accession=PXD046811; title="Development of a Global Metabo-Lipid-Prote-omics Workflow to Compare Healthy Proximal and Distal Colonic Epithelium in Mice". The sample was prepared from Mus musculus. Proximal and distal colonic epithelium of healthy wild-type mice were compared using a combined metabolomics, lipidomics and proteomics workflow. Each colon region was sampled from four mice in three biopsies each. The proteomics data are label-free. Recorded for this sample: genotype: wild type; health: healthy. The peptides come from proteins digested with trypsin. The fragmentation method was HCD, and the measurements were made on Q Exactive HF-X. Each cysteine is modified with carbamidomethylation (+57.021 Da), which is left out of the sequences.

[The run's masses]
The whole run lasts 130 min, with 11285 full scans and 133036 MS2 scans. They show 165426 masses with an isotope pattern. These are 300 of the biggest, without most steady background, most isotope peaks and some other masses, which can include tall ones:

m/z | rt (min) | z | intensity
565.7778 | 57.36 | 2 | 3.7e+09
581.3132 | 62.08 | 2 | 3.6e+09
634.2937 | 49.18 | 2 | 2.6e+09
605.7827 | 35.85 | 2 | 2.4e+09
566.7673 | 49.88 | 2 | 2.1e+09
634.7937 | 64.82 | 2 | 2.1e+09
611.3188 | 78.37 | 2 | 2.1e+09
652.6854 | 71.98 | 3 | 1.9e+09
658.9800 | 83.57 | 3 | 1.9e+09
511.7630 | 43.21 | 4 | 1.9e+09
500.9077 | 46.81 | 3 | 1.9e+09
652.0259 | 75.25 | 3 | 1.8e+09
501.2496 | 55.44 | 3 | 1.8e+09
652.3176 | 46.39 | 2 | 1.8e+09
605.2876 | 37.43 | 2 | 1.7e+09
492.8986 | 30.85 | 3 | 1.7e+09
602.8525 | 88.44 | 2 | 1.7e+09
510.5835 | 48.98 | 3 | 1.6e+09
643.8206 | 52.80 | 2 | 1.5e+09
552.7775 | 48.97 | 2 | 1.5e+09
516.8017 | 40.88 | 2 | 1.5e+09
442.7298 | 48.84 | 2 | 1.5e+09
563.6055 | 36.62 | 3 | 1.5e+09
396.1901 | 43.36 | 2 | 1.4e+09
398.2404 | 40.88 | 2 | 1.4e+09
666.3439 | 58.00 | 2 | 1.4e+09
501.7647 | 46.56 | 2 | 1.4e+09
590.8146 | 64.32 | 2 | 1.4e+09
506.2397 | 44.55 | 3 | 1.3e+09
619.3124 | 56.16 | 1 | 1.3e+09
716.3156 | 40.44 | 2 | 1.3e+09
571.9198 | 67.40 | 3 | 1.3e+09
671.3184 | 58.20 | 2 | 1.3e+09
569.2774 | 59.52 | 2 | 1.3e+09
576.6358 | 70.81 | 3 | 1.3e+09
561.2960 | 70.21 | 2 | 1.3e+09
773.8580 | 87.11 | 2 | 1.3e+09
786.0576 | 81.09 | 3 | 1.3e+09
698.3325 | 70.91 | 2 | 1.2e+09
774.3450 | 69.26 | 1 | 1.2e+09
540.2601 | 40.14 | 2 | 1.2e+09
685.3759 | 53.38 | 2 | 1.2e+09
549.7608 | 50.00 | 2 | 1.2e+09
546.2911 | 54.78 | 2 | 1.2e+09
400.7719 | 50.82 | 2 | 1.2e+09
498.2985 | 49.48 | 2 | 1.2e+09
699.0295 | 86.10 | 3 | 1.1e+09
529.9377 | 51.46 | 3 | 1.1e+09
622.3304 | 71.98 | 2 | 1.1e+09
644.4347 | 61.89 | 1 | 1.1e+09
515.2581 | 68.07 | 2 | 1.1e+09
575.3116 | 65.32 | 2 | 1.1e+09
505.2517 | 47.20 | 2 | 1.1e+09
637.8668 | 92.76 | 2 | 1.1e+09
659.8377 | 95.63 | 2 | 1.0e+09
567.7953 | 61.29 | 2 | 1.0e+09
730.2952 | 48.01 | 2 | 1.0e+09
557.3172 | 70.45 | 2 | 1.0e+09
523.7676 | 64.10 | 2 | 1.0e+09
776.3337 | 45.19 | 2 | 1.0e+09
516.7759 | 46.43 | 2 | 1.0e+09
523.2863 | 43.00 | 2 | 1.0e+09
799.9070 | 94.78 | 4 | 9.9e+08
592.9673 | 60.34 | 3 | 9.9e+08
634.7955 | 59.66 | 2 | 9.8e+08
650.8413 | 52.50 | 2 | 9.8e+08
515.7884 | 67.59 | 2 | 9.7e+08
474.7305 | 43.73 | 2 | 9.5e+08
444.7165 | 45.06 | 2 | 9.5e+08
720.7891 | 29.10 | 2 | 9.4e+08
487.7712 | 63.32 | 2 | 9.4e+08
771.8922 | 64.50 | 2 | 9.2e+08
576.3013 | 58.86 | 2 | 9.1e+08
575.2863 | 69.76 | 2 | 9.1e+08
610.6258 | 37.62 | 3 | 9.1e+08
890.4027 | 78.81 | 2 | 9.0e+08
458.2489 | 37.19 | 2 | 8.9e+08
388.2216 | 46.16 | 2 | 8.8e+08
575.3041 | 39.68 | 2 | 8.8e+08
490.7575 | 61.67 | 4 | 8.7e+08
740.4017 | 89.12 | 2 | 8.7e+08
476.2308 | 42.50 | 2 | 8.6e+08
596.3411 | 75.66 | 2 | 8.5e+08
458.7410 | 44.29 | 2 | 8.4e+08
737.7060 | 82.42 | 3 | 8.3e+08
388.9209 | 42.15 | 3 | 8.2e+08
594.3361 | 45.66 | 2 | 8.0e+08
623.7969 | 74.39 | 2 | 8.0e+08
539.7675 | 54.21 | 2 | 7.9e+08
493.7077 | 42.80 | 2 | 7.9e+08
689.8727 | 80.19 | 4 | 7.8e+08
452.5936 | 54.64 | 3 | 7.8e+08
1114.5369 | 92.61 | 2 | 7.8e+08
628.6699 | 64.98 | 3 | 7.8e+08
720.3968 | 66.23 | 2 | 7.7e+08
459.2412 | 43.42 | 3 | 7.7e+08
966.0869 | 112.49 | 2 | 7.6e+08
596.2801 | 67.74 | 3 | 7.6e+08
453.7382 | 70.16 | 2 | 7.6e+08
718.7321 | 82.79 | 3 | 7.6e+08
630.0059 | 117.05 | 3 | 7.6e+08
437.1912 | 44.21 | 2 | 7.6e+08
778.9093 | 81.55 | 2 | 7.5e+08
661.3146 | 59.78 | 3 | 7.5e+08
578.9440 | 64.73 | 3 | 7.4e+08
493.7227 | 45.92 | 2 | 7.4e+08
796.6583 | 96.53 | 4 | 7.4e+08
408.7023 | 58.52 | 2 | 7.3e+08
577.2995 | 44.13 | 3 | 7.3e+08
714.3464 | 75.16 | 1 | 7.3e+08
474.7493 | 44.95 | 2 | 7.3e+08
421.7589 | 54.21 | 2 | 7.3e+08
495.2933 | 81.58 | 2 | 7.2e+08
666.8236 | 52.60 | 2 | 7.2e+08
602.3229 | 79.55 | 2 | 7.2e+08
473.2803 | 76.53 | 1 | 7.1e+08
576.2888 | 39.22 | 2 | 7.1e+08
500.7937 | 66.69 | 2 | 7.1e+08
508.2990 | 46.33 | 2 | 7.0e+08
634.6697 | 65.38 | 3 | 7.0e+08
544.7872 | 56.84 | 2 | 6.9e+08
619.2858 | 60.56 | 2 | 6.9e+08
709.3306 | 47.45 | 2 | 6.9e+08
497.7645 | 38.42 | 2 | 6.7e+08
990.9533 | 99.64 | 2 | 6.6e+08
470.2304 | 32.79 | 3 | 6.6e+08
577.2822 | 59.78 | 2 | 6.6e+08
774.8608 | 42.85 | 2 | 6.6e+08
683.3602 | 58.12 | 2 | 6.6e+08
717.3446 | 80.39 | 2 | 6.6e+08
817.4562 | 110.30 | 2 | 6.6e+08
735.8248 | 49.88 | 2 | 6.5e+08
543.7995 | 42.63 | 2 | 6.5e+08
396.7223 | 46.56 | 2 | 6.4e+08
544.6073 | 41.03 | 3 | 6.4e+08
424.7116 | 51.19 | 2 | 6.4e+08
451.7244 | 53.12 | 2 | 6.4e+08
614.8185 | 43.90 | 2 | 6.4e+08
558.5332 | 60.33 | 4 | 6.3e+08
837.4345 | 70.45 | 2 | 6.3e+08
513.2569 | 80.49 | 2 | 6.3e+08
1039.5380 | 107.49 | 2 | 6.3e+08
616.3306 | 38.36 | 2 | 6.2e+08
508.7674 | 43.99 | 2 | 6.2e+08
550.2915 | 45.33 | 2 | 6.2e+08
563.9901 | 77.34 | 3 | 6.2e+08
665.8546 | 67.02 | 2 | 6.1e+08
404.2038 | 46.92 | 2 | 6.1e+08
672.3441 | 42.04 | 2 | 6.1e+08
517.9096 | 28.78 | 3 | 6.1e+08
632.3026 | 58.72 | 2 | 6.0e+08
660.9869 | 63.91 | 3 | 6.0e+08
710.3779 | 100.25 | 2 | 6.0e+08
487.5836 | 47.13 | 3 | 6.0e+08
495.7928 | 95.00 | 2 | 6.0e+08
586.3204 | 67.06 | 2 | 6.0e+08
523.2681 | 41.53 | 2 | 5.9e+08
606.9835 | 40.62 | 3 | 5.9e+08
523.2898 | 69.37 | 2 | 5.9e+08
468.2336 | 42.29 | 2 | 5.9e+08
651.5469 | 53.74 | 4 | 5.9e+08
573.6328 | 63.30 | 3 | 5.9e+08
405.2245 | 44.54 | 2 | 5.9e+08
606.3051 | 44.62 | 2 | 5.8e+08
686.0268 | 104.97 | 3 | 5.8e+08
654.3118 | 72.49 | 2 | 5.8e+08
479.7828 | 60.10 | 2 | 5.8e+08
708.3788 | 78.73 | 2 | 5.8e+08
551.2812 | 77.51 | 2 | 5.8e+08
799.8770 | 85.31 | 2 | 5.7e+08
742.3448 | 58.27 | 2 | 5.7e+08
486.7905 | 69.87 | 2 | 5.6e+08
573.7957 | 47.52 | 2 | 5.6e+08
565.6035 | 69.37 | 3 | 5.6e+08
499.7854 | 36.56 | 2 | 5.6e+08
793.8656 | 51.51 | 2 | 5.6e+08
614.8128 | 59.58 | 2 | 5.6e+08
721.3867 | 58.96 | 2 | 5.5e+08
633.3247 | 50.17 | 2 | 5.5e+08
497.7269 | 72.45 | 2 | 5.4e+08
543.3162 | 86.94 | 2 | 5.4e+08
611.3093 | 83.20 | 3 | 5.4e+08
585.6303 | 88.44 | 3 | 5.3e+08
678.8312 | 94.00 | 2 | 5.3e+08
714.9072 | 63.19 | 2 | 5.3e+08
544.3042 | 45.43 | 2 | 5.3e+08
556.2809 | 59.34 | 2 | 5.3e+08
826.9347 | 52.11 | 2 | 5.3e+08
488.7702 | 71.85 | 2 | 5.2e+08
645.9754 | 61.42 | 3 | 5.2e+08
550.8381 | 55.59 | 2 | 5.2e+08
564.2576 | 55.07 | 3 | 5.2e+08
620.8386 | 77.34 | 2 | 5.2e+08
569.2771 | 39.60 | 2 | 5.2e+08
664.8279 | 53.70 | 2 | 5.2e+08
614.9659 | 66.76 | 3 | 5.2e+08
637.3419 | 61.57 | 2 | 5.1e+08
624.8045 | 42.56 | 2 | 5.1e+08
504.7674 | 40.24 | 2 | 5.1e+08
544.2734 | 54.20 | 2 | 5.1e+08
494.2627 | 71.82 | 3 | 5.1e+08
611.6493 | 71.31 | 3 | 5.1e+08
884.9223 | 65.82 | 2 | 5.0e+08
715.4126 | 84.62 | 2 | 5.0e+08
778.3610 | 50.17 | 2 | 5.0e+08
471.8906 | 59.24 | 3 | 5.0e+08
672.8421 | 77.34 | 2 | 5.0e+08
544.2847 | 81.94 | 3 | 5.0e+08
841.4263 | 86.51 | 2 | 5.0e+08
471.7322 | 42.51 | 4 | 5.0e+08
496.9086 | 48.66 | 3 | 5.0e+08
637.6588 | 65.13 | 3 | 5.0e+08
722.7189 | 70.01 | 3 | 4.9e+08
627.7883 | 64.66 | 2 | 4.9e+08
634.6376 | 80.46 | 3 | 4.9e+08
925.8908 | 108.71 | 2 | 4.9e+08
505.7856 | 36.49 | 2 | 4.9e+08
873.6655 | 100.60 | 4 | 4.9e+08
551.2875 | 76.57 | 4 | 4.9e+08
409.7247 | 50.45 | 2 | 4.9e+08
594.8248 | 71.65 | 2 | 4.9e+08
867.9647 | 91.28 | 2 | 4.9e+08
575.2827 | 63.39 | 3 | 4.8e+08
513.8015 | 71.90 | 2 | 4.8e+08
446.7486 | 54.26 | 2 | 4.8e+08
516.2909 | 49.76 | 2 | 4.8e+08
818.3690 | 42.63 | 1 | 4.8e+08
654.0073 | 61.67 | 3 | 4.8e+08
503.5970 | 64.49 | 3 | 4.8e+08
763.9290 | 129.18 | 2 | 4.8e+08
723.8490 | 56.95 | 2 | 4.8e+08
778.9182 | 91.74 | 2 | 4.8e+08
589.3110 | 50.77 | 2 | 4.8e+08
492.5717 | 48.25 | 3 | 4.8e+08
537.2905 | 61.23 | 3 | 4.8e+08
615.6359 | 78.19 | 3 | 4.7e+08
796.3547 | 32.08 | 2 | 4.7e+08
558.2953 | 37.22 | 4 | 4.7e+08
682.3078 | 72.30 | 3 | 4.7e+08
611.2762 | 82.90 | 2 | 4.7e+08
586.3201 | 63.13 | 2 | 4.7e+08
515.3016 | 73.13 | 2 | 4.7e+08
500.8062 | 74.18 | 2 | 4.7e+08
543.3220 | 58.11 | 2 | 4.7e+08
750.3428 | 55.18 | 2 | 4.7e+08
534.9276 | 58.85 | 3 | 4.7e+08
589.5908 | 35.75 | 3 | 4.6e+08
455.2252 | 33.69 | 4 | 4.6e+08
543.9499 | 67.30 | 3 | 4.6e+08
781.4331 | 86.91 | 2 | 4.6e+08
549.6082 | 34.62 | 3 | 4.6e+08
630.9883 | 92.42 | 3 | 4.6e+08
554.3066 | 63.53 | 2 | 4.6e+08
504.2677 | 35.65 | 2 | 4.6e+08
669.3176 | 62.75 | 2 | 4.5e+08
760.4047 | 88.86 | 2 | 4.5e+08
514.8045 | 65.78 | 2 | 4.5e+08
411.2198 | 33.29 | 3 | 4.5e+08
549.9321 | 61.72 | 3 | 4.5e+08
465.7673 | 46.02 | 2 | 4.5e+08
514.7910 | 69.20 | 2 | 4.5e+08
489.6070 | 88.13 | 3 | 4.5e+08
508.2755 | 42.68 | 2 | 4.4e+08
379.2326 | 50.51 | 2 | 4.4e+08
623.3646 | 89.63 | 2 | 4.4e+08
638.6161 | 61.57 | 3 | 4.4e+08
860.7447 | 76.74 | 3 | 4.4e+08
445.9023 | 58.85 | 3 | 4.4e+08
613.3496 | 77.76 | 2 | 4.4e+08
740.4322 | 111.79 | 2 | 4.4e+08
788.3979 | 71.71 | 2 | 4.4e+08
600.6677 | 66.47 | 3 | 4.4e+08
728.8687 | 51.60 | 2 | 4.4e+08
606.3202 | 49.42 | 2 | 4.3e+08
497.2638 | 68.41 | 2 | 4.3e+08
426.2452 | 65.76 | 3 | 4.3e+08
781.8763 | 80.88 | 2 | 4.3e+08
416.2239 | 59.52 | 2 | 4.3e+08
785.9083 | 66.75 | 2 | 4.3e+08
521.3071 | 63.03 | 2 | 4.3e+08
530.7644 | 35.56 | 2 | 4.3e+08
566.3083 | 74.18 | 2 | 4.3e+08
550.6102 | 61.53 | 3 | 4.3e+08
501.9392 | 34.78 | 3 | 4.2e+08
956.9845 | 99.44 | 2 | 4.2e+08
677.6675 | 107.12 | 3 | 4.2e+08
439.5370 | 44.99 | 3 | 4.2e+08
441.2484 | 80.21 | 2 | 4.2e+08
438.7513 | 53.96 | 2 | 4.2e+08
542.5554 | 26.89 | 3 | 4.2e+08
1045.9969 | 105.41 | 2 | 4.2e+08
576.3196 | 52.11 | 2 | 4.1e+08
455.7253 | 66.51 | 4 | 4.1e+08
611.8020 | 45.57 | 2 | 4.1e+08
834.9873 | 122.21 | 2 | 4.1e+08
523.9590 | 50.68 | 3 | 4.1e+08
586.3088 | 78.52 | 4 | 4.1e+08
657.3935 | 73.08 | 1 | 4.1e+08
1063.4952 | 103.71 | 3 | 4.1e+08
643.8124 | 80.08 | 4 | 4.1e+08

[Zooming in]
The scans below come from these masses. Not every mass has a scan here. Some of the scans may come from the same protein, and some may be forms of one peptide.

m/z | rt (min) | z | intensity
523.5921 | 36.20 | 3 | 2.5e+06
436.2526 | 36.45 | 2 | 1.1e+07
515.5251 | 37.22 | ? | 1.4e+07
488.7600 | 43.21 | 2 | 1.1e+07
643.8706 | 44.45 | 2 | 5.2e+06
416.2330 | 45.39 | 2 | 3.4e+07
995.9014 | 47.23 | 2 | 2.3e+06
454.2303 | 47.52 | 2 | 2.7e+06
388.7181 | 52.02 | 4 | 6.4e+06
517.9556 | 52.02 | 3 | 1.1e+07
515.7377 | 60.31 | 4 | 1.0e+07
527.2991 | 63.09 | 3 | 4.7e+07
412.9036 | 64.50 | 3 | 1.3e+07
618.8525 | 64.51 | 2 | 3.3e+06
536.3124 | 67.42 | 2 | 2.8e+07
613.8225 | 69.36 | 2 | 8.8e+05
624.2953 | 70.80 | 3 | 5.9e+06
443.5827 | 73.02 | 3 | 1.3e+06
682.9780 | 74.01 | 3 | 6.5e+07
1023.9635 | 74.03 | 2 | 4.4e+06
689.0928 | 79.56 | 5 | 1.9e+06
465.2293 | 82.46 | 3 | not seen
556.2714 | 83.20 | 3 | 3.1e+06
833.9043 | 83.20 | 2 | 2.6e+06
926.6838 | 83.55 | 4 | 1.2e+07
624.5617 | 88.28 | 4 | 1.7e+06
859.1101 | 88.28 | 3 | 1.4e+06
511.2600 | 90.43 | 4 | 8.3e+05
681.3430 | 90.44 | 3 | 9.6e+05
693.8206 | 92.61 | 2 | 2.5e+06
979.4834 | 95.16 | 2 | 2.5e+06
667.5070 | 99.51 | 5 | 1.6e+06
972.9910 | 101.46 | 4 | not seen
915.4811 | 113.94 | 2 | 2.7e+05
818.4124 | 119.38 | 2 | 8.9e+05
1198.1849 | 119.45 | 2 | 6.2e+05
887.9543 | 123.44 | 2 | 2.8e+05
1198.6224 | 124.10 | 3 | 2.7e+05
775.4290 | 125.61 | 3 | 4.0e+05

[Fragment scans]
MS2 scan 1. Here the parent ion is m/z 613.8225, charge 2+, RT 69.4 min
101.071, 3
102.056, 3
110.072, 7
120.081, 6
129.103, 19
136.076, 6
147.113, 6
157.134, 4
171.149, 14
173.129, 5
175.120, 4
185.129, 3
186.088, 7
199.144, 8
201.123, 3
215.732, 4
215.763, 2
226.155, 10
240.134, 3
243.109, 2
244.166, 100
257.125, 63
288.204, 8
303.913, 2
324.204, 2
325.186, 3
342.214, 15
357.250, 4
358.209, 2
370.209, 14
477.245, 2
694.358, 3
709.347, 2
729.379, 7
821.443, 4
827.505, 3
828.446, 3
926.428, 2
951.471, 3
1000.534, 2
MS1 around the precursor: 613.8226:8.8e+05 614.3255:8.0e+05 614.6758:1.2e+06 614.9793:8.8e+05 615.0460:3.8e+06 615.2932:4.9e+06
Candidates:
* KFEIWYNAR 0.70
Annotated peaks: 102.056: imm. E | 120.081: imm. F | 136.076: imm. Y | 175.120: y1 | 709.347: y5 | 951.471: y7

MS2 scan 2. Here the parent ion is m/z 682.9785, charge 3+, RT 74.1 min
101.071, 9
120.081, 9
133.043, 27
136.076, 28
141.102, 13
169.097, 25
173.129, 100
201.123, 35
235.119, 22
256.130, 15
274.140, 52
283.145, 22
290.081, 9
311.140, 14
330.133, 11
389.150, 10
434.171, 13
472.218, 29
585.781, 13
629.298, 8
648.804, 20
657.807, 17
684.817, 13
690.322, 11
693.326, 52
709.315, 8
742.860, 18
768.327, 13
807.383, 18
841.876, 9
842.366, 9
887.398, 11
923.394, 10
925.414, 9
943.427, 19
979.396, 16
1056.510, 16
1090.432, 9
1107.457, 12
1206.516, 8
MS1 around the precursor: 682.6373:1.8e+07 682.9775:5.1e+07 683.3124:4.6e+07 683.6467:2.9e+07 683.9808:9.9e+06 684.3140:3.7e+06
Candidates:
* HPHDIIDDINSGAVECPAS 0.99
Annotated peaks: 133.043: imm. C(cam) | 141.102: int PA-CO | 169.097: int PA | 235.119: b2 | 256.130: y3-H2O | 274.140: y3 | 290.081: int EC | 389.150: int VEC | 434.171: y4 | 472.218: b8²⁺ | 585.781: b10²⁺ | 629.298: b11²⁺ | 648.804: b12-H2O²⁺ | 657.807: b12²⁺ | 684.817: b13-NH3²⁺ | 693.326: b13²⁺ | 742.860: b14²⁺ | 807.383: b15²⁺ | 887.398: b16²⁺ | 925.414: b8-H2O | 943.427: b8 | 1056.510: b9

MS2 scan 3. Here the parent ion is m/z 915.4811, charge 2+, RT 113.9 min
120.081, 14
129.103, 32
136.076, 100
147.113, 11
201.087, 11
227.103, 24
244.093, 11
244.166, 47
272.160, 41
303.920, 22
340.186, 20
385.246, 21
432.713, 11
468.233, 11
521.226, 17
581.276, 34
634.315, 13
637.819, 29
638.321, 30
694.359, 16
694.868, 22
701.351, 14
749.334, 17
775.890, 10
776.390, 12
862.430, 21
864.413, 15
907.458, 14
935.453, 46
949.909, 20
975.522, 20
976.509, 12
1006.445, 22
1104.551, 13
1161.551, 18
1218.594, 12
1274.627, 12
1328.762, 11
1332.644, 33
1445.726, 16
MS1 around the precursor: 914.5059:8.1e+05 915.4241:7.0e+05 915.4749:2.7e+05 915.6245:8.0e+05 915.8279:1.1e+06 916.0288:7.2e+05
Candidates:
* TGILLNNELLDLCWR 0.99
Annotated peaks: 244.166: a3 | 272.160: b3 | 385.246: b4 | 521.226: y3 | 634.315: y4 | 749.334: y5 | 862.430: y6 | 975.522: y7 | 1104.551: y8 | 1218.594: y9 | 1332.644: y10 | 1445.726: y11

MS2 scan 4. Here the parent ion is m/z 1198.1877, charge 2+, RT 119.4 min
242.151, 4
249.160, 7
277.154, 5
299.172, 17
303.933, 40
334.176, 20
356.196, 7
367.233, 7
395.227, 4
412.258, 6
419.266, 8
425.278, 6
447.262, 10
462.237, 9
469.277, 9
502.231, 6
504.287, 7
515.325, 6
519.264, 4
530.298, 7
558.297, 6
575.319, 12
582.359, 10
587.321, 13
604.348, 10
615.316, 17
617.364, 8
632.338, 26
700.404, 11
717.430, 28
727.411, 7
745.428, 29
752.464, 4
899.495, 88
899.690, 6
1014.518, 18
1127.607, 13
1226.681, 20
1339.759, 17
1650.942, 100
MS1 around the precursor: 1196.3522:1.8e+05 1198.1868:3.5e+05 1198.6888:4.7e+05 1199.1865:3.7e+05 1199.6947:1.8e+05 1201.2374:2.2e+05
Candidates:
* LYGIQGIPTLIVLDPQGEVITR 0.99
Annotated peaks: 242.151: int IQ | 249.160: a2 | 277.154: b2 | 299.172: int GIQ | 334.176: b3 | 356.196: int GIQG | 412.258: int IQGI | 419.266: a4 | 425.278: int IPTL | 447.262: b4 | 462.237: int YGIQ | 558.297: b5-NH3 | 575.319: b5 | 604.348: a6 | 615.316: b6-NH3 | 617.364: y5 | 632.338: b6 | 717.430: a7 | 727.411: b7-H2O | 745.428: b7 | 899.495: y8 | 1014.518: y9 | 1127.607: y10 | 1226.681: y11 | 1339.759: y12 | 1650.942: y15

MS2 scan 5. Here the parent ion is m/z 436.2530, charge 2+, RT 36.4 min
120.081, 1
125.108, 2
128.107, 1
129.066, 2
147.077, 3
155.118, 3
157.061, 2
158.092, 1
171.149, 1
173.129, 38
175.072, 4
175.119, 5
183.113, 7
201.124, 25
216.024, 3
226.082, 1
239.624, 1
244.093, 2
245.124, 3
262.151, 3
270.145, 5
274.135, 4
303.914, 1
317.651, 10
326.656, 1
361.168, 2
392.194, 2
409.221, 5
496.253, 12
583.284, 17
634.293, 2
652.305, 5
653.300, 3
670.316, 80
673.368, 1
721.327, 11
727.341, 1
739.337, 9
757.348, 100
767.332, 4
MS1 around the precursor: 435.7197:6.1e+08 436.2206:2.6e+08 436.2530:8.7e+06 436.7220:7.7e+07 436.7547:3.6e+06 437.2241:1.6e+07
Candidates:
* VVQDLAAR 0.90
Annotated peaks: 158.092: y1-NH3 | 171.149: a2 | 175.119: y1 | 673.368: y6

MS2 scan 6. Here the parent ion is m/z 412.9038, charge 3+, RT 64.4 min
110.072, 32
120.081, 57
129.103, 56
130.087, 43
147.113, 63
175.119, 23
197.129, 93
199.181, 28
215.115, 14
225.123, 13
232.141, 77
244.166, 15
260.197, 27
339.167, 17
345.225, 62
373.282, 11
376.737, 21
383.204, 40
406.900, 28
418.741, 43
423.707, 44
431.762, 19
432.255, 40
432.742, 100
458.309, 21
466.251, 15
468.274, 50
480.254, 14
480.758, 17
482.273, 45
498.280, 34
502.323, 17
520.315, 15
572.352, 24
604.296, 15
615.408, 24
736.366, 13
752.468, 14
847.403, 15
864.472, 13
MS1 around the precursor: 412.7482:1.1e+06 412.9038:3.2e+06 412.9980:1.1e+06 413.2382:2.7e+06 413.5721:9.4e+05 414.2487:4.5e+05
Candidates:
* QLDQHLEILK 0.99
Annotated peaks: 110.072: imm. H | 129.103: y1-H2O | 130.087: y1-NH3 | 147.113: y1 | 225.123: b2-NH3 | 260.197: y2 | 339.167: b3-H2O | 373.282: y3 | 376.737: y6²⁺ | 406.900: precursor-H2O³⁺ | 423.707: b7-H2O²⁺ | 431.762: y7-H2O²⁺ | 432.255: y7-NH3²⁺ | 480.254: b8-H2O²⁺ | 480.758: b8-H2O²⁺+i | 498.280: y8²⁺ | 502.323: y4 | 615.408: y5 | 752.468: y6 | 847.403: b7-NH3
Probably mixed in: KAVQHSNVVINLIGR/4 at m/z 412.74, with 175.119: y1 | 232.141: y2 | 345.225: y3 | 458.309: y4 | 572.352: y5 | 864.472: b8

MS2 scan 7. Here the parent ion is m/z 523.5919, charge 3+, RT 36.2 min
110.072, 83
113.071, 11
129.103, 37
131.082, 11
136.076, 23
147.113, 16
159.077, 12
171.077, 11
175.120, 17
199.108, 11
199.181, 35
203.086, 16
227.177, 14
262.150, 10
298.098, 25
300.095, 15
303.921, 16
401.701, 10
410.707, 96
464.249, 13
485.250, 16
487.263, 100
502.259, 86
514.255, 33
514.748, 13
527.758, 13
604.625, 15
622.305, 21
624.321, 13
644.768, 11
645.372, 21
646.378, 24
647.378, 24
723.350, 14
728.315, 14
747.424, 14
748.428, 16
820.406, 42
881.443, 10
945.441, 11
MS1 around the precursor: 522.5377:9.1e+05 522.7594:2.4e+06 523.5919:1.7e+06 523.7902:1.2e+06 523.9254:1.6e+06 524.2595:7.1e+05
Candidates:
* DDRIQGM[+15.9949]LHPNTR 0.90
Annotated peaks: 110.072: imm. H | 175.120: y1 | 485.250: y12³⁺ | 487.263: y4 | 502.259: precursor-CH4SO³⁺ | 624.321: y5 | 881.443: b8-CH4SO | 945.441: b8

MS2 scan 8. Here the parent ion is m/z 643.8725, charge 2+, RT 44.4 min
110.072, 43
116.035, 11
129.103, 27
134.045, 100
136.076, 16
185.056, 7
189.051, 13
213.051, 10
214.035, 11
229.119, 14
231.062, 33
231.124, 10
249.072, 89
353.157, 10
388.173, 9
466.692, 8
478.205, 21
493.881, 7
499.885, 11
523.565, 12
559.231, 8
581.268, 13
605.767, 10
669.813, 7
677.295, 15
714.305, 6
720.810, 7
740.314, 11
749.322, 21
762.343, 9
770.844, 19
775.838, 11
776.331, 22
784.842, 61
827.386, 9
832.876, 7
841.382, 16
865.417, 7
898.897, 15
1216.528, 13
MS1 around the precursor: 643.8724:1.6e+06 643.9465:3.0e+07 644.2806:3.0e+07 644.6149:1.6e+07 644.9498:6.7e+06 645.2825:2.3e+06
Candidates:
* GKEIVLSAGSTPK 0.60
Annotated peaks: 129.103: y1-H2O

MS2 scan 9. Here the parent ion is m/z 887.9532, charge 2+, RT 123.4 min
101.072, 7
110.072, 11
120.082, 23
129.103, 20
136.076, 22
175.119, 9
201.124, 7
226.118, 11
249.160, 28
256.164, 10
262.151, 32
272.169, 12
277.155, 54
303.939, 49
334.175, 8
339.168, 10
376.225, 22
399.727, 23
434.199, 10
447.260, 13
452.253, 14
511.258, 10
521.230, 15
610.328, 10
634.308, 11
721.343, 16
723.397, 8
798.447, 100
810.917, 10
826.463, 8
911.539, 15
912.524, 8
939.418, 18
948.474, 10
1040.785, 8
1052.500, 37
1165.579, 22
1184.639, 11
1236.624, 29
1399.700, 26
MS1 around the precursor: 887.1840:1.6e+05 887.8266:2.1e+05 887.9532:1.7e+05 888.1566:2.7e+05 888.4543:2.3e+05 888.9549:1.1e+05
Candidates:
* YLVYAILW[+31.9898]SLSGDSR 0.90
Annotated peaks: 136.076: imm. Y | 175.119: y1 | 201.124: int SL | 249.160: a2 | 262.151: y2 | 277.155: b2 | 334.175: int VYA | 376.225: b3 | 434.199: y4 | 447.260: int LVYA | 521.230: y5 | 610.328: b5 | 634.308: y6 | 721.343: y7 | 723.397: b6 | 939.418: y8 | 1052.500: y9 | 1165.579: y10 | 1236.624: y11 | 1399.700: y12

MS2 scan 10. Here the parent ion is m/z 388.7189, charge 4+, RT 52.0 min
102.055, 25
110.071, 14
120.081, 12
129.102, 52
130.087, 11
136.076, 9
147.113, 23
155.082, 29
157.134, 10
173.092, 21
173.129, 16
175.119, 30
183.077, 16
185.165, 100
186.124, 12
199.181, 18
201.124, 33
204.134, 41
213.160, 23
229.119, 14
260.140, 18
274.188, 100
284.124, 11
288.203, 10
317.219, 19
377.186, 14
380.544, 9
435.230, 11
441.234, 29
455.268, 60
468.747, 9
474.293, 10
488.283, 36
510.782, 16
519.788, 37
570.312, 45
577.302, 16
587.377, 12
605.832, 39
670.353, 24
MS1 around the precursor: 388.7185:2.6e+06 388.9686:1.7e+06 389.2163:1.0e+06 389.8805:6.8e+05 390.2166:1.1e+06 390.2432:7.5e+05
Candidates:
* LVEATEGLRHEIGK 0.99
Annotated peaks: 102.055: imm. E | 110.071: imm. H | 129.102: y1-H2O | 130.087: y1-NH3 | 147.113: y1 | 155.082: int AT-H2O | 173.092: int AT | 185.165: a2 | 186.124: y2-H2O | 201.124: int VE-CO | 204.134: y2 | 213.160: b2 | 229.119: int VE | 317.219: y3 | 380.544: y10³⁺ | 455.268: y8²⁺ | 510.782: y9-H2O²⁺ | 519.788: y9²⁺ | 570.312: y10²⁺ | 605.832: y11²⁺ | 670.353: y12²⁺

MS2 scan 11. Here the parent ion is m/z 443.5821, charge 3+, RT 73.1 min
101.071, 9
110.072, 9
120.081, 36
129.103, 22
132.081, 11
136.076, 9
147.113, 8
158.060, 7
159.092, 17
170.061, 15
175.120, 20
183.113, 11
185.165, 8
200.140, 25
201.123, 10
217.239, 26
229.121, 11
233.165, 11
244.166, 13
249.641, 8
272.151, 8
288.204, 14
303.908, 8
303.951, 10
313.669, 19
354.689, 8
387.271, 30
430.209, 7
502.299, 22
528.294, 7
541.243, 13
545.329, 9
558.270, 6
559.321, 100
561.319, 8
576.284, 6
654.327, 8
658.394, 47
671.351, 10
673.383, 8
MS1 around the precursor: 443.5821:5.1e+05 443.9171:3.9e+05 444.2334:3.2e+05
Candidates:
* WKDIQVGDVIR 0.99
Annotated peaks: 101.071: imm. Q | 159.092: imm. W | 175.120: y1 | 272.151: b4²⁺ | 288.204: y2 | 387.271: y3 | 430.209: b3 | 502.299: y4 | 559.321: y5 | 654.327: b5-NH3 | 658.394: y6 | 671.351: b5

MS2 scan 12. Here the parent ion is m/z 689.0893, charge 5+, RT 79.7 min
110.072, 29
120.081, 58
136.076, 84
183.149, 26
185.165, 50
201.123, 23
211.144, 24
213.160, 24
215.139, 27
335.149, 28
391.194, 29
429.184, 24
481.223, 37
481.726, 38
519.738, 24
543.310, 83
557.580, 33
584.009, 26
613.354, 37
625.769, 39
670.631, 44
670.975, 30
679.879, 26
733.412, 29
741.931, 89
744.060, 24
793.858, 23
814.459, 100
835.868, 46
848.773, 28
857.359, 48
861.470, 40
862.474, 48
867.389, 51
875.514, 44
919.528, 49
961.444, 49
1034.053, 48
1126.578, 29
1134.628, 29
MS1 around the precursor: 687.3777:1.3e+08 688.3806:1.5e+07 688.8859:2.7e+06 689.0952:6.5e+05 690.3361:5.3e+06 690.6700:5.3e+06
Candidates:
* GLNCEQCQDFYQDLPWHPAEDGHTHACR 0.60
Annotated peaks: 110.072: imm. H | 120.081: imm. F | 136.076: imm. Y | 335.149: y2 | 557.580: y14³⁺ | 625.769: y11²⁺ | 835.868: y14²⁺

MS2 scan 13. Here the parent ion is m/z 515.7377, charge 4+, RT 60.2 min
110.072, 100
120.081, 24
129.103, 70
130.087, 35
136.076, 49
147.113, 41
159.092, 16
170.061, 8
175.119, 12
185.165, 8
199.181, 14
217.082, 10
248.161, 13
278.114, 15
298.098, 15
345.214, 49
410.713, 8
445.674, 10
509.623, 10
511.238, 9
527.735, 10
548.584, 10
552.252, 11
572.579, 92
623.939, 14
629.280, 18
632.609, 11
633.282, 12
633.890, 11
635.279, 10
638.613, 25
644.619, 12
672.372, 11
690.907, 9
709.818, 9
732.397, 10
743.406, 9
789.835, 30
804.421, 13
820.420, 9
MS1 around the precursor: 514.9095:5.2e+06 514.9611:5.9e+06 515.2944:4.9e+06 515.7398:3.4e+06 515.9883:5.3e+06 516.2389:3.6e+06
Candidates:
* HCEFCRPFFYRDPTK 0.90
Annotated peaks: 110.072: imm. H | 120.081: imm. F | 129.103: y1-H2O | 130.087: y1-NH3 | 136.076: imm. Y | 147.113: y1 | 248.161: y2 | 298.098: b2 | 345.214: y3 | 445.674: b6²⁺ | 511.238: precursor-H2O⁴⁺ | 572.579: b12³⁺ | 638.613: b14³⁺

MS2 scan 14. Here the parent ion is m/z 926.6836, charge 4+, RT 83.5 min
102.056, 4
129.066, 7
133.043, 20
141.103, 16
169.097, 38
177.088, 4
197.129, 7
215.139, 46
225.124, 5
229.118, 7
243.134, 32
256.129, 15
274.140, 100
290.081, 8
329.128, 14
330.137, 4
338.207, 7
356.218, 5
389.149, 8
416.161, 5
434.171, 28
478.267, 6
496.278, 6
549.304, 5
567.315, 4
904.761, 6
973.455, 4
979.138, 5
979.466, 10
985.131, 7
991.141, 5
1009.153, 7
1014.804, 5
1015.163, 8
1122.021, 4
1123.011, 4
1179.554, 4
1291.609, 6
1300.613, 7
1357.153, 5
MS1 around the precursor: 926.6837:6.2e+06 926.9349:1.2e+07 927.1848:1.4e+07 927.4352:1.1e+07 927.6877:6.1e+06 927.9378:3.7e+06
Relative to scan 2, this peptide measures about 1656.79 Da heavier. Shared peaks include that scan's y3 and y4. Moved by the same mass, divided by the ion's charge: scan 2's b8²⁺ to 1300.613 (b24²⁺ here).
Candidates:
* EILGTAQSVGCNVDGRHPHDIIDDINSGAVECPAS 0.90
Annotated peaks: 102.056: a1 | 129.066: int GA | 133.043: imm. C(cam) | 141.103: int PA-CO | 169.097: int PA | 177.088: y2 | 215.139: a2 | 225.124: b2-H2O | 229.118: int DI | 243.134: b2 | 256.129: y3-H2O | 274.140: y3 | 290.081: int EC | 329.128: int CPA | 338.207: b3-H2O | 356.218: b3 | 389.149: int VEC | 416.161: y4-H2O | 434.171: y4 | 496.278: b5-H2O | 567.315: b6-H2O | 991.141: b28³⁺ | 1122.021: y21-NH3²⁺ | 1291.609: b24-H2O²⁺ | 1300.613: b24²⁺ | 1357.153: b25²⁺

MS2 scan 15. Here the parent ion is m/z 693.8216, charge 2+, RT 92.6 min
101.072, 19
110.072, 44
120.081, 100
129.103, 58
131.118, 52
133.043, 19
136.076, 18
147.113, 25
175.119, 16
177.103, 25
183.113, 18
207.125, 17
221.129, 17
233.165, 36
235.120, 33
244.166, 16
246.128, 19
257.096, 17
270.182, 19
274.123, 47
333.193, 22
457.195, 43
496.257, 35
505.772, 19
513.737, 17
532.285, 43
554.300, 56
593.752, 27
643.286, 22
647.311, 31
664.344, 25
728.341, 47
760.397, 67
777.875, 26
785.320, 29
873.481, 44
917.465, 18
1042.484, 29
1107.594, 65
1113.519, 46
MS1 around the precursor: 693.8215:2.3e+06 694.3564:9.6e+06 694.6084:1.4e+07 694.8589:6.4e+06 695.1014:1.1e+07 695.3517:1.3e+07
Candidates:
* LCASCWIYWK 0.99
Annotated peaks: 129.103: y1-H2O | 133.043: imm. C(cam) | 136.076: imm. Y | 147.113: y1 | 246.128: a2 | 274.123: b2 | 333.193: y2 | 496.257: y3 | 1042.484: y7 | 1113.519: y8

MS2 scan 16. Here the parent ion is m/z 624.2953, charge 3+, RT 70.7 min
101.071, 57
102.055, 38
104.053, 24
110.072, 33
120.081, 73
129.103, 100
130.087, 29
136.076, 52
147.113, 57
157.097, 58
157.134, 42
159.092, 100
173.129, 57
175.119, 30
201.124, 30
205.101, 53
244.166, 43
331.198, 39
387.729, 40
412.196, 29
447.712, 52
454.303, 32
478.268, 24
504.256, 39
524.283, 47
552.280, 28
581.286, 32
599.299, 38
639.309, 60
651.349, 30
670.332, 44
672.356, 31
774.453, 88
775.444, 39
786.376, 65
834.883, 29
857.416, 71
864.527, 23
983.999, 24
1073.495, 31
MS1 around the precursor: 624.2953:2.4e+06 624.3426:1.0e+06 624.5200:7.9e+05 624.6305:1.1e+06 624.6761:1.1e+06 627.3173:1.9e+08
Candidates:
* NHFTVAQSEAFDSVYR 0.99
Annotated peaks: 101.071: imm. Q | 102.055: imm. E | 110.072: imm. H | 120.081: imm. F | 136.076: imm. Y | 175.119: y1 | 524.283: y4 | 581.286: b5-H2O | 599.299: b5 | 639.309: y5 | 670.332: b6 | 786.376: y6 | 857.416: y7 | 1073.495: y9

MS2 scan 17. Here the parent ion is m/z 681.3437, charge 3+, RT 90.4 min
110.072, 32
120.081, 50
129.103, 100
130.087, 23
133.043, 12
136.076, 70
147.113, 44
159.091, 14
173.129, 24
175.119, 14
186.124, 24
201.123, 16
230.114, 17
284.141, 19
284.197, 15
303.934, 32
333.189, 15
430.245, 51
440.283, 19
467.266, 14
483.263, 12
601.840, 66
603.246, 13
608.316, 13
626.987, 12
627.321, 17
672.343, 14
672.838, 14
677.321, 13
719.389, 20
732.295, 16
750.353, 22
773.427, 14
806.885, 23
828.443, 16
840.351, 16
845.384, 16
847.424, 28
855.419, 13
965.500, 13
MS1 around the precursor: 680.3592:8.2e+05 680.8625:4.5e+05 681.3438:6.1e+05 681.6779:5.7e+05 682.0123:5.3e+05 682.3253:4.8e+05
Candidates:
* YGKDFNDIRQDFLPWK 0.90
Annotated peaks: 120.081: imm. F | 129.103: y1-H2O | 130.087: y1-NH3 | 136.076: imm. Y | 147.113: y1 | 159.091: imm. W | 186.124: int GK | 284.141: int PW | 333.189: y2 | 430.245: y3 | 601.840: y9²⁺ | 626.987: y15³⁺ | 627.321: y15³⁺+i | 750.353: b12²⁺ | 806.885: b13²⁺ | 840.351: b7 | 847.424: y13²⁺ | 855.419: b14²⁺

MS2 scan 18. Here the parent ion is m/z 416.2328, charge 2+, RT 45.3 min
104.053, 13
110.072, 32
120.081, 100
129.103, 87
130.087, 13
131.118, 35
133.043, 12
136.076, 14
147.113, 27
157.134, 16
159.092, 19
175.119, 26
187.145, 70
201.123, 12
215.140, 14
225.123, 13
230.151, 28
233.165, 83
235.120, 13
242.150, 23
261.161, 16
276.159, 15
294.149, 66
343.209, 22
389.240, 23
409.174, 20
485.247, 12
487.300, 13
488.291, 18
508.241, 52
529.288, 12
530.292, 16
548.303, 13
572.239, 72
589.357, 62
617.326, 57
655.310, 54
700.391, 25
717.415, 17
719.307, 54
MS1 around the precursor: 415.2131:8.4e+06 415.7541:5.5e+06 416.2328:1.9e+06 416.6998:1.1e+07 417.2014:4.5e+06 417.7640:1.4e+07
Candidates:
* TLEEAIR 0.75
* TIEELAR 0.15
More than one peptide fits the precursor and some of the fragments.
Annotated peaks, assuming the first: 175.119: y1 | 187.145: a2 | 215.140: b2 | 488.291: y4 | 617.326: y5

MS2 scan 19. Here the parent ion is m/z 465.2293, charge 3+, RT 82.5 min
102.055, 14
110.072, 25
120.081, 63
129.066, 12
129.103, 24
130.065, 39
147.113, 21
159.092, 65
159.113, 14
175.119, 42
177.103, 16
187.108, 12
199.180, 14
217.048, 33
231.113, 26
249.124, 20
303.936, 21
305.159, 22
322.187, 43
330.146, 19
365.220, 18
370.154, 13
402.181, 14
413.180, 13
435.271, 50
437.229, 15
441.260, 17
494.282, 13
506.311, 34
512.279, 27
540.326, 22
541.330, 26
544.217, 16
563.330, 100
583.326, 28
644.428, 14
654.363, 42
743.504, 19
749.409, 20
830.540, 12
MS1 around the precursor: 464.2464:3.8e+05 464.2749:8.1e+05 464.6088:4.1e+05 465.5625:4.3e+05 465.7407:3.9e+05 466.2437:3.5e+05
Candidates:
* SSTHMTWGALFR 0.99
Annotated peaks: 110.072: imm. H | 120.081: imm. F | 129.066: int GA | 159.092: imm. W | 175.119: y1 | 305.159: y2-NH3 | 322.187: y2 | 370.154: int THM | 413.180: b4 | 435.271: y3 | 506.311: y4 | 544.217: b5 | 563.330: y5 | 749.409: y6

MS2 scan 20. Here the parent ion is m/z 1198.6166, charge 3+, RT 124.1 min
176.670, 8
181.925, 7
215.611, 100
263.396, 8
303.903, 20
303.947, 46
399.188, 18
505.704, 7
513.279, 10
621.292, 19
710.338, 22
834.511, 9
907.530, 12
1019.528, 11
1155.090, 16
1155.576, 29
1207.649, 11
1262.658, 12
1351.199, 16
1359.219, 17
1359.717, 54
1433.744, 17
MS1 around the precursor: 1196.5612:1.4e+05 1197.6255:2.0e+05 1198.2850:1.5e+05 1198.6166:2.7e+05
Candidates: not identified

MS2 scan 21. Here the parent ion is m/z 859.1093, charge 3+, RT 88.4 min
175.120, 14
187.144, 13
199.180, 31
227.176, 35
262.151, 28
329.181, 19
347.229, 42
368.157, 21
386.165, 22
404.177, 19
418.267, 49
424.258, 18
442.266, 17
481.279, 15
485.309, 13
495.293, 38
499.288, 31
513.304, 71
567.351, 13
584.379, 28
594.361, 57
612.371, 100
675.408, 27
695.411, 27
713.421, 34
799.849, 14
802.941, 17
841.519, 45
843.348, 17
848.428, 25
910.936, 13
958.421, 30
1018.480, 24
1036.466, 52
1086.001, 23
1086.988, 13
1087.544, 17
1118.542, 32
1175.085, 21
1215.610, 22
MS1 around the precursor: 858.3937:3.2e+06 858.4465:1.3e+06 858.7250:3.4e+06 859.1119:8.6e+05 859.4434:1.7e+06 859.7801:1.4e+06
Candidates:
* LLISLSQGNRDESTNVDMSLVQR 0.90
Annotated peaks: 175.120: y1 | 199.180: a2 | 227.176: b2 | 848.428: y7 | 910.936: y16²⁺ | 1018.480: y18²⁺ | 1087.544: b20²⁺ | 1118.542: y20²⁺ | 1175.085: y21²⁺

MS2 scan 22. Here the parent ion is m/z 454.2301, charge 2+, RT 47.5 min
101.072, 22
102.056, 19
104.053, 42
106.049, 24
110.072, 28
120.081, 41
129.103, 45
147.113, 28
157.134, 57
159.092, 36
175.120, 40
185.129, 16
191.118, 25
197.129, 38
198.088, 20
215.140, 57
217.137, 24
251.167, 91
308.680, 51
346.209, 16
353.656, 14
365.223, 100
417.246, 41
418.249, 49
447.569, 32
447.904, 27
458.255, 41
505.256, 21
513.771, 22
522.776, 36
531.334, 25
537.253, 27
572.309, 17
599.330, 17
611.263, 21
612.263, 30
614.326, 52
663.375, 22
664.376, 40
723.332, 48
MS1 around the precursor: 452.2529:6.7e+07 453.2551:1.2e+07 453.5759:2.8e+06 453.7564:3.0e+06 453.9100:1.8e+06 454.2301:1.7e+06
Candidates:
* ALWSSSEK 0.90
Annotated peaks: 102.056: imm. E | 129.103: y1-H2O | 147.113: y1 | 157.134: a2 | 159.092: imm. W | 185.129: b2 | 353.656: y6-NH3²⁺ | 537.253: y5 | 723.332: y6

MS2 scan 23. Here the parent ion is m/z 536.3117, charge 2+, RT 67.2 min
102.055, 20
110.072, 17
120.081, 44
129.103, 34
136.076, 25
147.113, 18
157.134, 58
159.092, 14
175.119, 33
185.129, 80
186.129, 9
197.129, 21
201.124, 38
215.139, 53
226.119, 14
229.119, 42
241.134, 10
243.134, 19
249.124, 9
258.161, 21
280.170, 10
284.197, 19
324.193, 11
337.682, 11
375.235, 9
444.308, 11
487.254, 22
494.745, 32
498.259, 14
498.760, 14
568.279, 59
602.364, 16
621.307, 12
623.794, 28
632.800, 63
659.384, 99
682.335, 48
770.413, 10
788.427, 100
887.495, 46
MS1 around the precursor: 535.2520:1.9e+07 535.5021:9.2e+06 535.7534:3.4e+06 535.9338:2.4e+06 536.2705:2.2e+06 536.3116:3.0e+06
Candidates:
* ALVEGGGILSR 0.99
Annotated peaks: 102.055: imm. E | 157.134: a2 | 175.119: y1 | 185.129: b2 | 284.197: b3 | 375.235: y3 | 602.364: y6 | 659.384: y7 | 770.413: y8-H2O | 788.427: y8 | 887.495: y9

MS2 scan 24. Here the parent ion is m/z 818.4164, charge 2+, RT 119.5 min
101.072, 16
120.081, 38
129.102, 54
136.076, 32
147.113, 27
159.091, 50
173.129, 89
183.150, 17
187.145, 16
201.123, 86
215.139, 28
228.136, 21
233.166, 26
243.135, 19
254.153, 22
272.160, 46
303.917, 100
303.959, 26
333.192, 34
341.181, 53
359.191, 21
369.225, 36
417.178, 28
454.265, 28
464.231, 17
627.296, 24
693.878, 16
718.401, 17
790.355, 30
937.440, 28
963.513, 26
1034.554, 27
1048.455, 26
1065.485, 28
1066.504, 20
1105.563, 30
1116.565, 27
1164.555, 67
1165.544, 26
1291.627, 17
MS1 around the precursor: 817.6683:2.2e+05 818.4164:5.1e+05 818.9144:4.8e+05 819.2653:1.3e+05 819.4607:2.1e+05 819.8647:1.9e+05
Candidates:
* SLASIVQFYYMWK 0.99
Annotated peaks: 101.072: imm. Q | 120.081: imm. F | 129.102: y1-H2O | 136.076: imm. Y | 147.113: y1 | 159.091: imm. W | 173.129: a2 | 201.123: b2 | 228.136: int VQ | 254.153: b3-H2O | 272.160: b3 | 333.192: y2 | 341.181: b4-H2O | 359.191: b4 | 454.265: b5-H2O | 464.231: y3 | 627.296: y4 | 790.355: y5 | 1048.455: y7-NH3 | 1065.485: y7 | 1164.555: y8

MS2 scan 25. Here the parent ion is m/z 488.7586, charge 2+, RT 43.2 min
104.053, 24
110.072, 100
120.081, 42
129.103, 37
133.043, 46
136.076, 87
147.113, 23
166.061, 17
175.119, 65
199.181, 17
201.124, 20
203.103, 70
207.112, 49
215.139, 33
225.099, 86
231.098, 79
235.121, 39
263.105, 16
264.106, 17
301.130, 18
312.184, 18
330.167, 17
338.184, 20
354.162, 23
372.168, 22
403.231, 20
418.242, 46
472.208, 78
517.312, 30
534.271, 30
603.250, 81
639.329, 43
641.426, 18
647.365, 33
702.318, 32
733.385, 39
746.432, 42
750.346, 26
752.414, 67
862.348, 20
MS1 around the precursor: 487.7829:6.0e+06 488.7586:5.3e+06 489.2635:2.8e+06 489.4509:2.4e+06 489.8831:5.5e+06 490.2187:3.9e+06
Candidates:
* TEVLMGAQK 0.99
Annotated peaks: 104.053: imm. M | 129.103: y1-H2O | 147.113: y1 | 203.103: a2 | 231.098: b2 | 330.167: b3 | 403.231: y4 | 534.271: y5

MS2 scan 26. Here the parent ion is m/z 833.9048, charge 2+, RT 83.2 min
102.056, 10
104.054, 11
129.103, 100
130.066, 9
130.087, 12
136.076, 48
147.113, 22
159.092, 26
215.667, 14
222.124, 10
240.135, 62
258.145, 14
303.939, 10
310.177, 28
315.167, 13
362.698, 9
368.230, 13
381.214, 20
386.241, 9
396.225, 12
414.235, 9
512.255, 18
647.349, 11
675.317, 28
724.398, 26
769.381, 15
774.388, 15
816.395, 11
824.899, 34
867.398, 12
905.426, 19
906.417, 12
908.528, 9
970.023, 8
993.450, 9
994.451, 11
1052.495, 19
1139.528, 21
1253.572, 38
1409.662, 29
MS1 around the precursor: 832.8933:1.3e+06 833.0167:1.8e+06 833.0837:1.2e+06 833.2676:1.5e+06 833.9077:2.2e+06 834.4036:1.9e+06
Candidates:
* EKGVNSFMVYMAYK 0.99
Annotated peaks: 102.056: a1 | 104.054: imm. M | 129.103: y1-H2O | 130.087: y1-NH3 | 136.076: imm. Y | 147.113: y1 | 240.135: b2-H2O | 258.145: b2 | 310.177: y2 | 315.167: b3 | 381.214: y3 | 386.241: a4 | 396.225: b4-H2O | 414.235: b4 | 512.255: y4 | 675.317: y5 | 769.381: y13²⁺ | 774.388: y6 | 824.899: precursor-H2O²⁺ | 905.426: y7 | 1052.495: y8 | 1139.528: y9 | 1253.572: y10 | 1409.662: y12

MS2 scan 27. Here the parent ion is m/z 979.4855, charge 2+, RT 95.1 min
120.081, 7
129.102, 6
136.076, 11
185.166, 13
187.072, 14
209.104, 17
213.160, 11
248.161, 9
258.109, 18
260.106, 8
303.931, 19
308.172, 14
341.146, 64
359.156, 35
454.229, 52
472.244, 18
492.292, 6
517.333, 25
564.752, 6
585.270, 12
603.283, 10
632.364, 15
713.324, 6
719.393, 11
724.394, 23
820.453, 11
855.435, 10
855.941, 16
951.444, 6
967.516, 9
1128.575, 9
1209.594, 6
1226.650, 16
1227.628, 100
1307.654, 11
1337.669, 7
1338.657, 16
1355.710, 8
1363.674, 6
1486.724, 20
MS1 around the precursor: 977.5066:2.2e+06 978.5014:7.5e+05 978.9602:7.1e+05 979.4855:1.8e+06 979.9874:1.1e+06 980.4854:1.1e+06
Candidates:
* DAATIMQPYFTSN[+0.9840]GLVTK 0.99
Annotated peaks: 120.081: imm. F | 129.102: y1-H2O | 136.076: imm. Y | 185.166: int LV-CO | 187.072: b2 | 213.160: int LV | 248.161: y2 | 258.109: b3 | 260.106: int MQ | 341.146: b4-H2O | 359.156: b4 | 454.229: b5-H2O | 472.244: b5 | 517.333: y5 | 585.270: b6-H2O | 603.283: b6 | 632.364: y6 | 713.324: b7-H2O | 719.393: y7 | 820.453: y8 | 967.516: y9 | 1227.628: y11 | 1337.669: y12-H2O | 1338.657: y12-NH3 | 1486.724: y13

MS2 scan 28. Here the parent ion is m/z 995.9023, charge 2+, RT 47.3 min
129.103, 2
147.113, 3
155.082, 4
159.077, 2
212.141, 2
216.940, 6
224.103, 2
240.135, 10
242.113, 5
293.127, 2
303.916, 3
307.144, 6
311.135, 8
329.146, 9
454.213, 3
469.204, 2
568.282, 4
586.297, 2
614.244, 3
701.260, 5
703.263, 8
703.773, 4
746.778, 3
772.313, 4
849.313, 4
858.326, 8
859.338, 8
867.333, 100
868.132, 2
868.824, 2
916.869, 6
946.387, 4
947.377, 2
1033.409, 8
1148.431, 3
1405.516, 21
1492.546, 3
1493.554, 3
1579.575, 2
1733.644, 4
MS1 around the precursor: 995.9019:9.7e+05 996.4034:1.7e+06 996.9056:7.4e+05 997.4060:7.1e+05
Candidates:
* GTVPGSSPCDSSSGTCFCK 0.99
Annotated peaks: 129.103: y1-H2O | 147.113: y1 | 155.082: int PG | 159.077: b2 | 224.103: int PGS-H2O | 240.135: b3-H2O | 242.113: int PGS | 307.144: y2 | 329.146: int PGSS | 454.213: y3 | 614.244: y4 | 703.263: y12²⁺ | 746.778: y13²⁺ | 772.313: y6 | 858.326: y16-H2O²⁺ | 859.338: y7 | 867.333: y16²⁺ | 916.869: y17²⁺ | 946.387: y8 | 1033.409: y9 | 1148.431: y10 | 1405.516: y12 | 1492.546: y13 | 1493.554: y13+i | 1579.575: y14 | 1733.644: y16

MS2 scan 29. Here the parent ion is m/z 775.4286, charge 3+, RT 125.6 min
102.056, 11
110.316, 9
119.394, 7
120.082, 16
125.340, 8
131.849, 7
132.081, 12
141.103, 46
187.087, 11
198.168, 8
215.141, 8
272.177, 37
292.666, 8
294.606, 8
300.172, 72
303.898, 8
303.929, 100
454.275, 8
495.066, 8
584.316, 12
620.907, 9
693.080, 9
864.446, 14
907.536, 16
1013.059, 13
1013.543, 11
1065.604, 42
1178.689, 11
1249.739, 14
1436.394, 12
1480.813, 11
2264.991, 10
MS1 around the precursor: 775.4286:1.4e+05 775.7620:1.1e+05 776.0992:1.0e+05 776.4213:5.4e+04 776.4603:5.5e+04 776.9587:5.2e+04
Candidates:
* LWLGFDLTEAIASPILHVNSK 0.90
Annotated peaks: 102.056: imm. E | 120.082: imm. F | 215.141: int LT | 272.177: a2 | 292.666: y5²⁺ | 300.172: b2 | 454.275: y8²⁺ | 584.316: y5 | 907.536: y8 | 1013.059: y19²⁺ | 1065.604: y10 | 1178.689: y11 | 1249.739: y12

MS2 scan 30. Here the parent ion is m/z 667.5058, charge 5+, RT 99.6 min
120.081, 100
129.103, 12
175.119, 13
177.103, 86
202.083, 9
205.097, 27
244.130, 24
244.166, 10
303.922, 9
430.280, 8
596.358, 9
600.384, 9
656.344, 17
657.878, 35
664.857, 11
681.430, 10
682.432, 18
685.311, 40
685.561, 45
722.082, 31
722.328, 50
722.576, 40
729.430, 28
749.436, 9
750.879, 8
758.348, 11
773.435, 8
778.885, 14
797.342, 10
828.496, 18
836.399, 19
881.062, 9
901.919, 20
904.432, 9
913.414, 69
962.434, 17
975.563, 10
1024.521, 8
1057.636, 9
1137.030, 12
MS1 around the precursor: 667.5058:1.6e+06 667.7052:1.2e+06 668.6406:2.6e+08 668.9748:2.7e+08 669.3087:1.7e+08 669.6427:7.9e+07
Candidates:
* GFSGVFPACHPCHACFGDWDRVVQDLAAR at M+1 0.90
Annotated peaks: 120.081: imm. F | 175.119: y1 | 177.103: a2 | 205.097: b2 | 244.130: int SGV | 430.280: y4 | 656.344: y6-NH3 | 664.857: y11²⁺ | 750.879: y13²⁺ | 758.348: y19³⁺ | 881.062: y22³⁺ | 904.432: y15²⁺ | 913.414: y23³⁺ | 962.434: y24³⁺ | 1137.030: y19²⁺

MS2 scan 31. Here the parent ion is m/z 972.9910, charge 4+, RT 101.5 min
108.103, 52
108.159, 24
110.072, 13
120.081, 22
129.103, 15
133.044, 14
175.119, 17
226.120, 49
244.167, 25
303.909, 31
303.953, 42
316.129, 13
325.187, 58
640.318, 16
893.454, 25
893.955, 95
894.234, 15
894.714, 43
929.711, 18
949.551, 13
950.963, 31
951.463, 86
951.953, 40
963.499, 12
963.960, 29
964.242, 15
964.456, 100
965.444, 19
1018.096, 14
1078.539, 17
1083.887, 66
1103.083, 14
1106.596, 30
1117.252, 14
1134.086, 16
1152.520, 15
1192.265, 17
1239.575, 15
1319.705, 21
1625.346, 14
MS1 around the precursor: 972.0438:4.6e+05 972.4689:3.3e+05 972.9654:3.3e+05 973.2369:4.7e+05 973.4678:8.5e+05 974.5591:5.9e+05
Candidates:
* WEPQVPEQWAELELMVQRPGPVSAHSPCGHVLPK 0.60
Annotated peaks: 110.072: imm. H | 129.103: y1-H2O | 133.044: imm. C(cam) | 244.167: y2 | 316.129: b2 | 640.318: b5 | 1083.887: y29³⁺ | 1134.086: y21²⁺ | 1319.705: y24²⁺ | 1625.346: y29²⁺

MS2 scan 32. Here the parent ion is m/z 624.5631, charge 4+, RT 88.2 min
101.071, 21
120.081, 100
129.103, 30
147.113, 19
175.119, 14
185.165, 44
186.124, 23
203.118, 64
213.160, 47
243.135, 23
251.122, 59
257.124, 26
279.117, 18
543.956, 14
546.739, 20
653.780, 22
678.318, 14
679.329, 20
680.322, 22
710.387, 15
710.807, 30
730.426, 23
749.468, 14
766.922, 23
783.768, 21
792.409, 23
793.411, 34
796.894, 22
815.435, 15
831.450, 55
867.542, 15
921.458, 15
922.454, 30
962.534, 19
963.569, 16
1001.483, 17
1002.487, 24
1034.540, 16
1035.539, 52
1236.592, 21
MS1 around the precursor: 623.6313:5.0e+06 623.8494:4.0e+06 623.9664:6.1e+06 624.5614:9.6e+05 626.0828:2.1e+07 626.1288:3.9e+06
Candidates:
* AGGMHHVCIEVDNISAAVMDLKK 0.60
Annotated peaks: 101.071: a2 | 129.103: y1-H2O | 147.113: y1 | 546.739: b10²⁺ | 710.807: b13²⁺ | 962.534: y9

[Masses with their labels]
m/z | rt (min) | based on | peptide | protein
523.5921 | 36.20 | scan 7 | DDRIQGM[+15.9949]LHPNTR | Lamb2
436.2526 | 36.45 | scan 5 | VVQDLAAR | Lamb2
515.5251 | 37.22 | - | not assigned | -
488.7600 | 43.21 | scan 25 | TEVLMGAQK | Lamb2
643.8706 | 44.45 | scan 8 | GKEIVLSAGSTPK (uncertain) | Dync1h1, if the peptide is right
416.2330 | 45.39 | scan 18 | TLEEAIR (uncertain) | Anxa11 (or a close relative), if the peptide is right
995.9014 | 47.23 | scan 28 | GTVPGSSPCDSSSGTCFCK | Lamb2
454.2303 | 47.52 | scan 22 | ALWSSSEK | Sult2b1
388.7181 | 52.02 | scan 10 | LVEATEGLRHEIGK | Lamb2
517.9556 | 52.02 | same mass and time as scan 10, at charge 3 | LVEATEGLRHEIGK | Lamb2
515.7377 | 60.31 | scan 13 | HCEFCRPFFYRDPTK | Lamb2
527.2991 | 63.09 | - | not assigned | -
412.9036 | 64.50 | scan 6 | QLDQHLEILK | Lamb2
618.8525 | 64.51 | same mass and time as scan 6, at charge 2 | QLDQHLEILK | Lamb2
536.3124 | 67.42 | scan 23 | ALVEGGGILSR | Lamb2
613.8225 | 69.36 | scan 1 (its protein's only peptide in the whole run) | KFEIWYNAR (uncertain) | Mcf2l, if the peptide is right (rests on one peptide)
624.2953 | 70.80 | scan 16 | NHFTVAQSEAFDSVYR | Sult2b1
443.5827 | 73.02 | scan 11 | WKDIQVGDVIR | Atp8b1
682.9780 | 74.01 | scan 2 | HPHDIIDDINSGAVECPAS | Rpl12
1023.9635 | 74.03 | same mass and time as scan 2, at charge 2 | HPHDIIDDINSGAVECPAS | Rpl12
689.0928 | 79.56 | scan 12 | GLNCEQCQDFYQDLPWHPAEDGHTHACR (uncertain) | Lamb2, if the peptide is right
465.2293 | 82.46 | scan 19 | SSTHMTWGALFR | Xpo5
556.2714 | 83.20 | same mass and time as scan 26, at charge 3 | EKGVNSFMVYMAYK | Dpysl3
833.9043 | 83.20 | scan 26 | EKGVNSFMVYMAYK | Dpysl3
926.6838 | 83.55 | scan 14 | EILGTAQSVGCNVDGRHPHDIIDDINSGAVECPAS | Rpl12
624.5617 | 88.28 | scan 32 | AGGMHHVCIEVDNISAAVMDLKK (uncertain) | Mcee, if the peptide is right
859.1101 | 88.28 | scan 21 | LLISLSQGNRDESTNVDMSLVQR | Anxa11
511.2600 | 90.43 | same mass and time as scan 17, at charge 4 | YGKDFNDIRQDFLPWK | Mta2 (or a close relative)
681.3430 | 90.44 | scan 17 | YGKDFNDIRQDFLPWK | Mta2 (or a close relative)
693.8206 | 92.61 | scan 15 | LCASCWIYWK | Mta2
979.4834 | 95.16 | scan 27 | DAATIMQPYFTSN[+0.9840]GLVTK | Dync1h1
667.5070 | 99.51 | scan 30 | GFSGVFPACHPCHACFGDWDRVVQDLAAR at M+1 | Lamb2
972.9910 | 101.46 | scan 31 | WEPQVPEQWAELELMVQRPGPVSAHSPCGHVLPK (uncertain) | Lamb2, if the peptide is right
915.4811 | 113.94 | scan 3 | TGILLNNELLDLCWR | Ggt5
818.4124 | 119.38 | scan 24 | SLASIVQFYYMWK | Mta2
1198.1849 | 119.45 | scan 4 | LYGIQGIPTLIVLDPQGEVITR | Nxn
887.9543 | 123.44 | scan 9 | YLVYAILW[+31.9898]SLSGDSR | Dync1h1
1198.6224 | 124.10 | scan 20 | not assigned | -
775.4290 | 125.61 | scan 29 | LWLGFDLTEAIASPILHVNSK | Ggt5

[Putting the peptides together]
- Scans 2 and 14: 2 peptides of Large ribosomal subunit protein uL11 (Rpl12, P35979). These scans cover residues 131-165 of its 165 residues.
- Scans 3 and 29: 2 peptides of Glutathione hydrolase 5 proenzyme (Ggt5, Q9Z2A9). These scans cover residues 421-435 and 492-512 of its 573 residues.
- Scans 5, 6, 7, 10, 13, 23, 25, 28 and 30: 9 peptides of Laminin subunit beta-2 (Lamb2, Q61292). These scans cover residues 388-402, 479-497, 664-676, 1180-1208, 1259-1272, 1314-1323, 1369-1377 and 1467-1477 of its 1799 residues. Scans 12 and 31 may belong here too.
- Scans 9 and 27: 2 peptides of Cytoplasmic dynein 1 heavy chain 1 (Dync1h1, Q9JHU4). These scans cover residues 2416-2433 and 2491-2505 of its 4644 residues. Scan 8 may belong here too.
- Scans 15, 17 and 24: 3 peptides of Metastasis-associated protein MTA2 (Mta2, Q9R190). These scans cover residues 283-311 and 390-399 of its 668 residues. 1 of the peptides could also come from a close relative.
- Scans 16 and 22: 2 peptides of Sulfotransferase 2B1 (Sult2b1, O35400). These scans cover residues 8-15 and 280-295 of its 338 residues.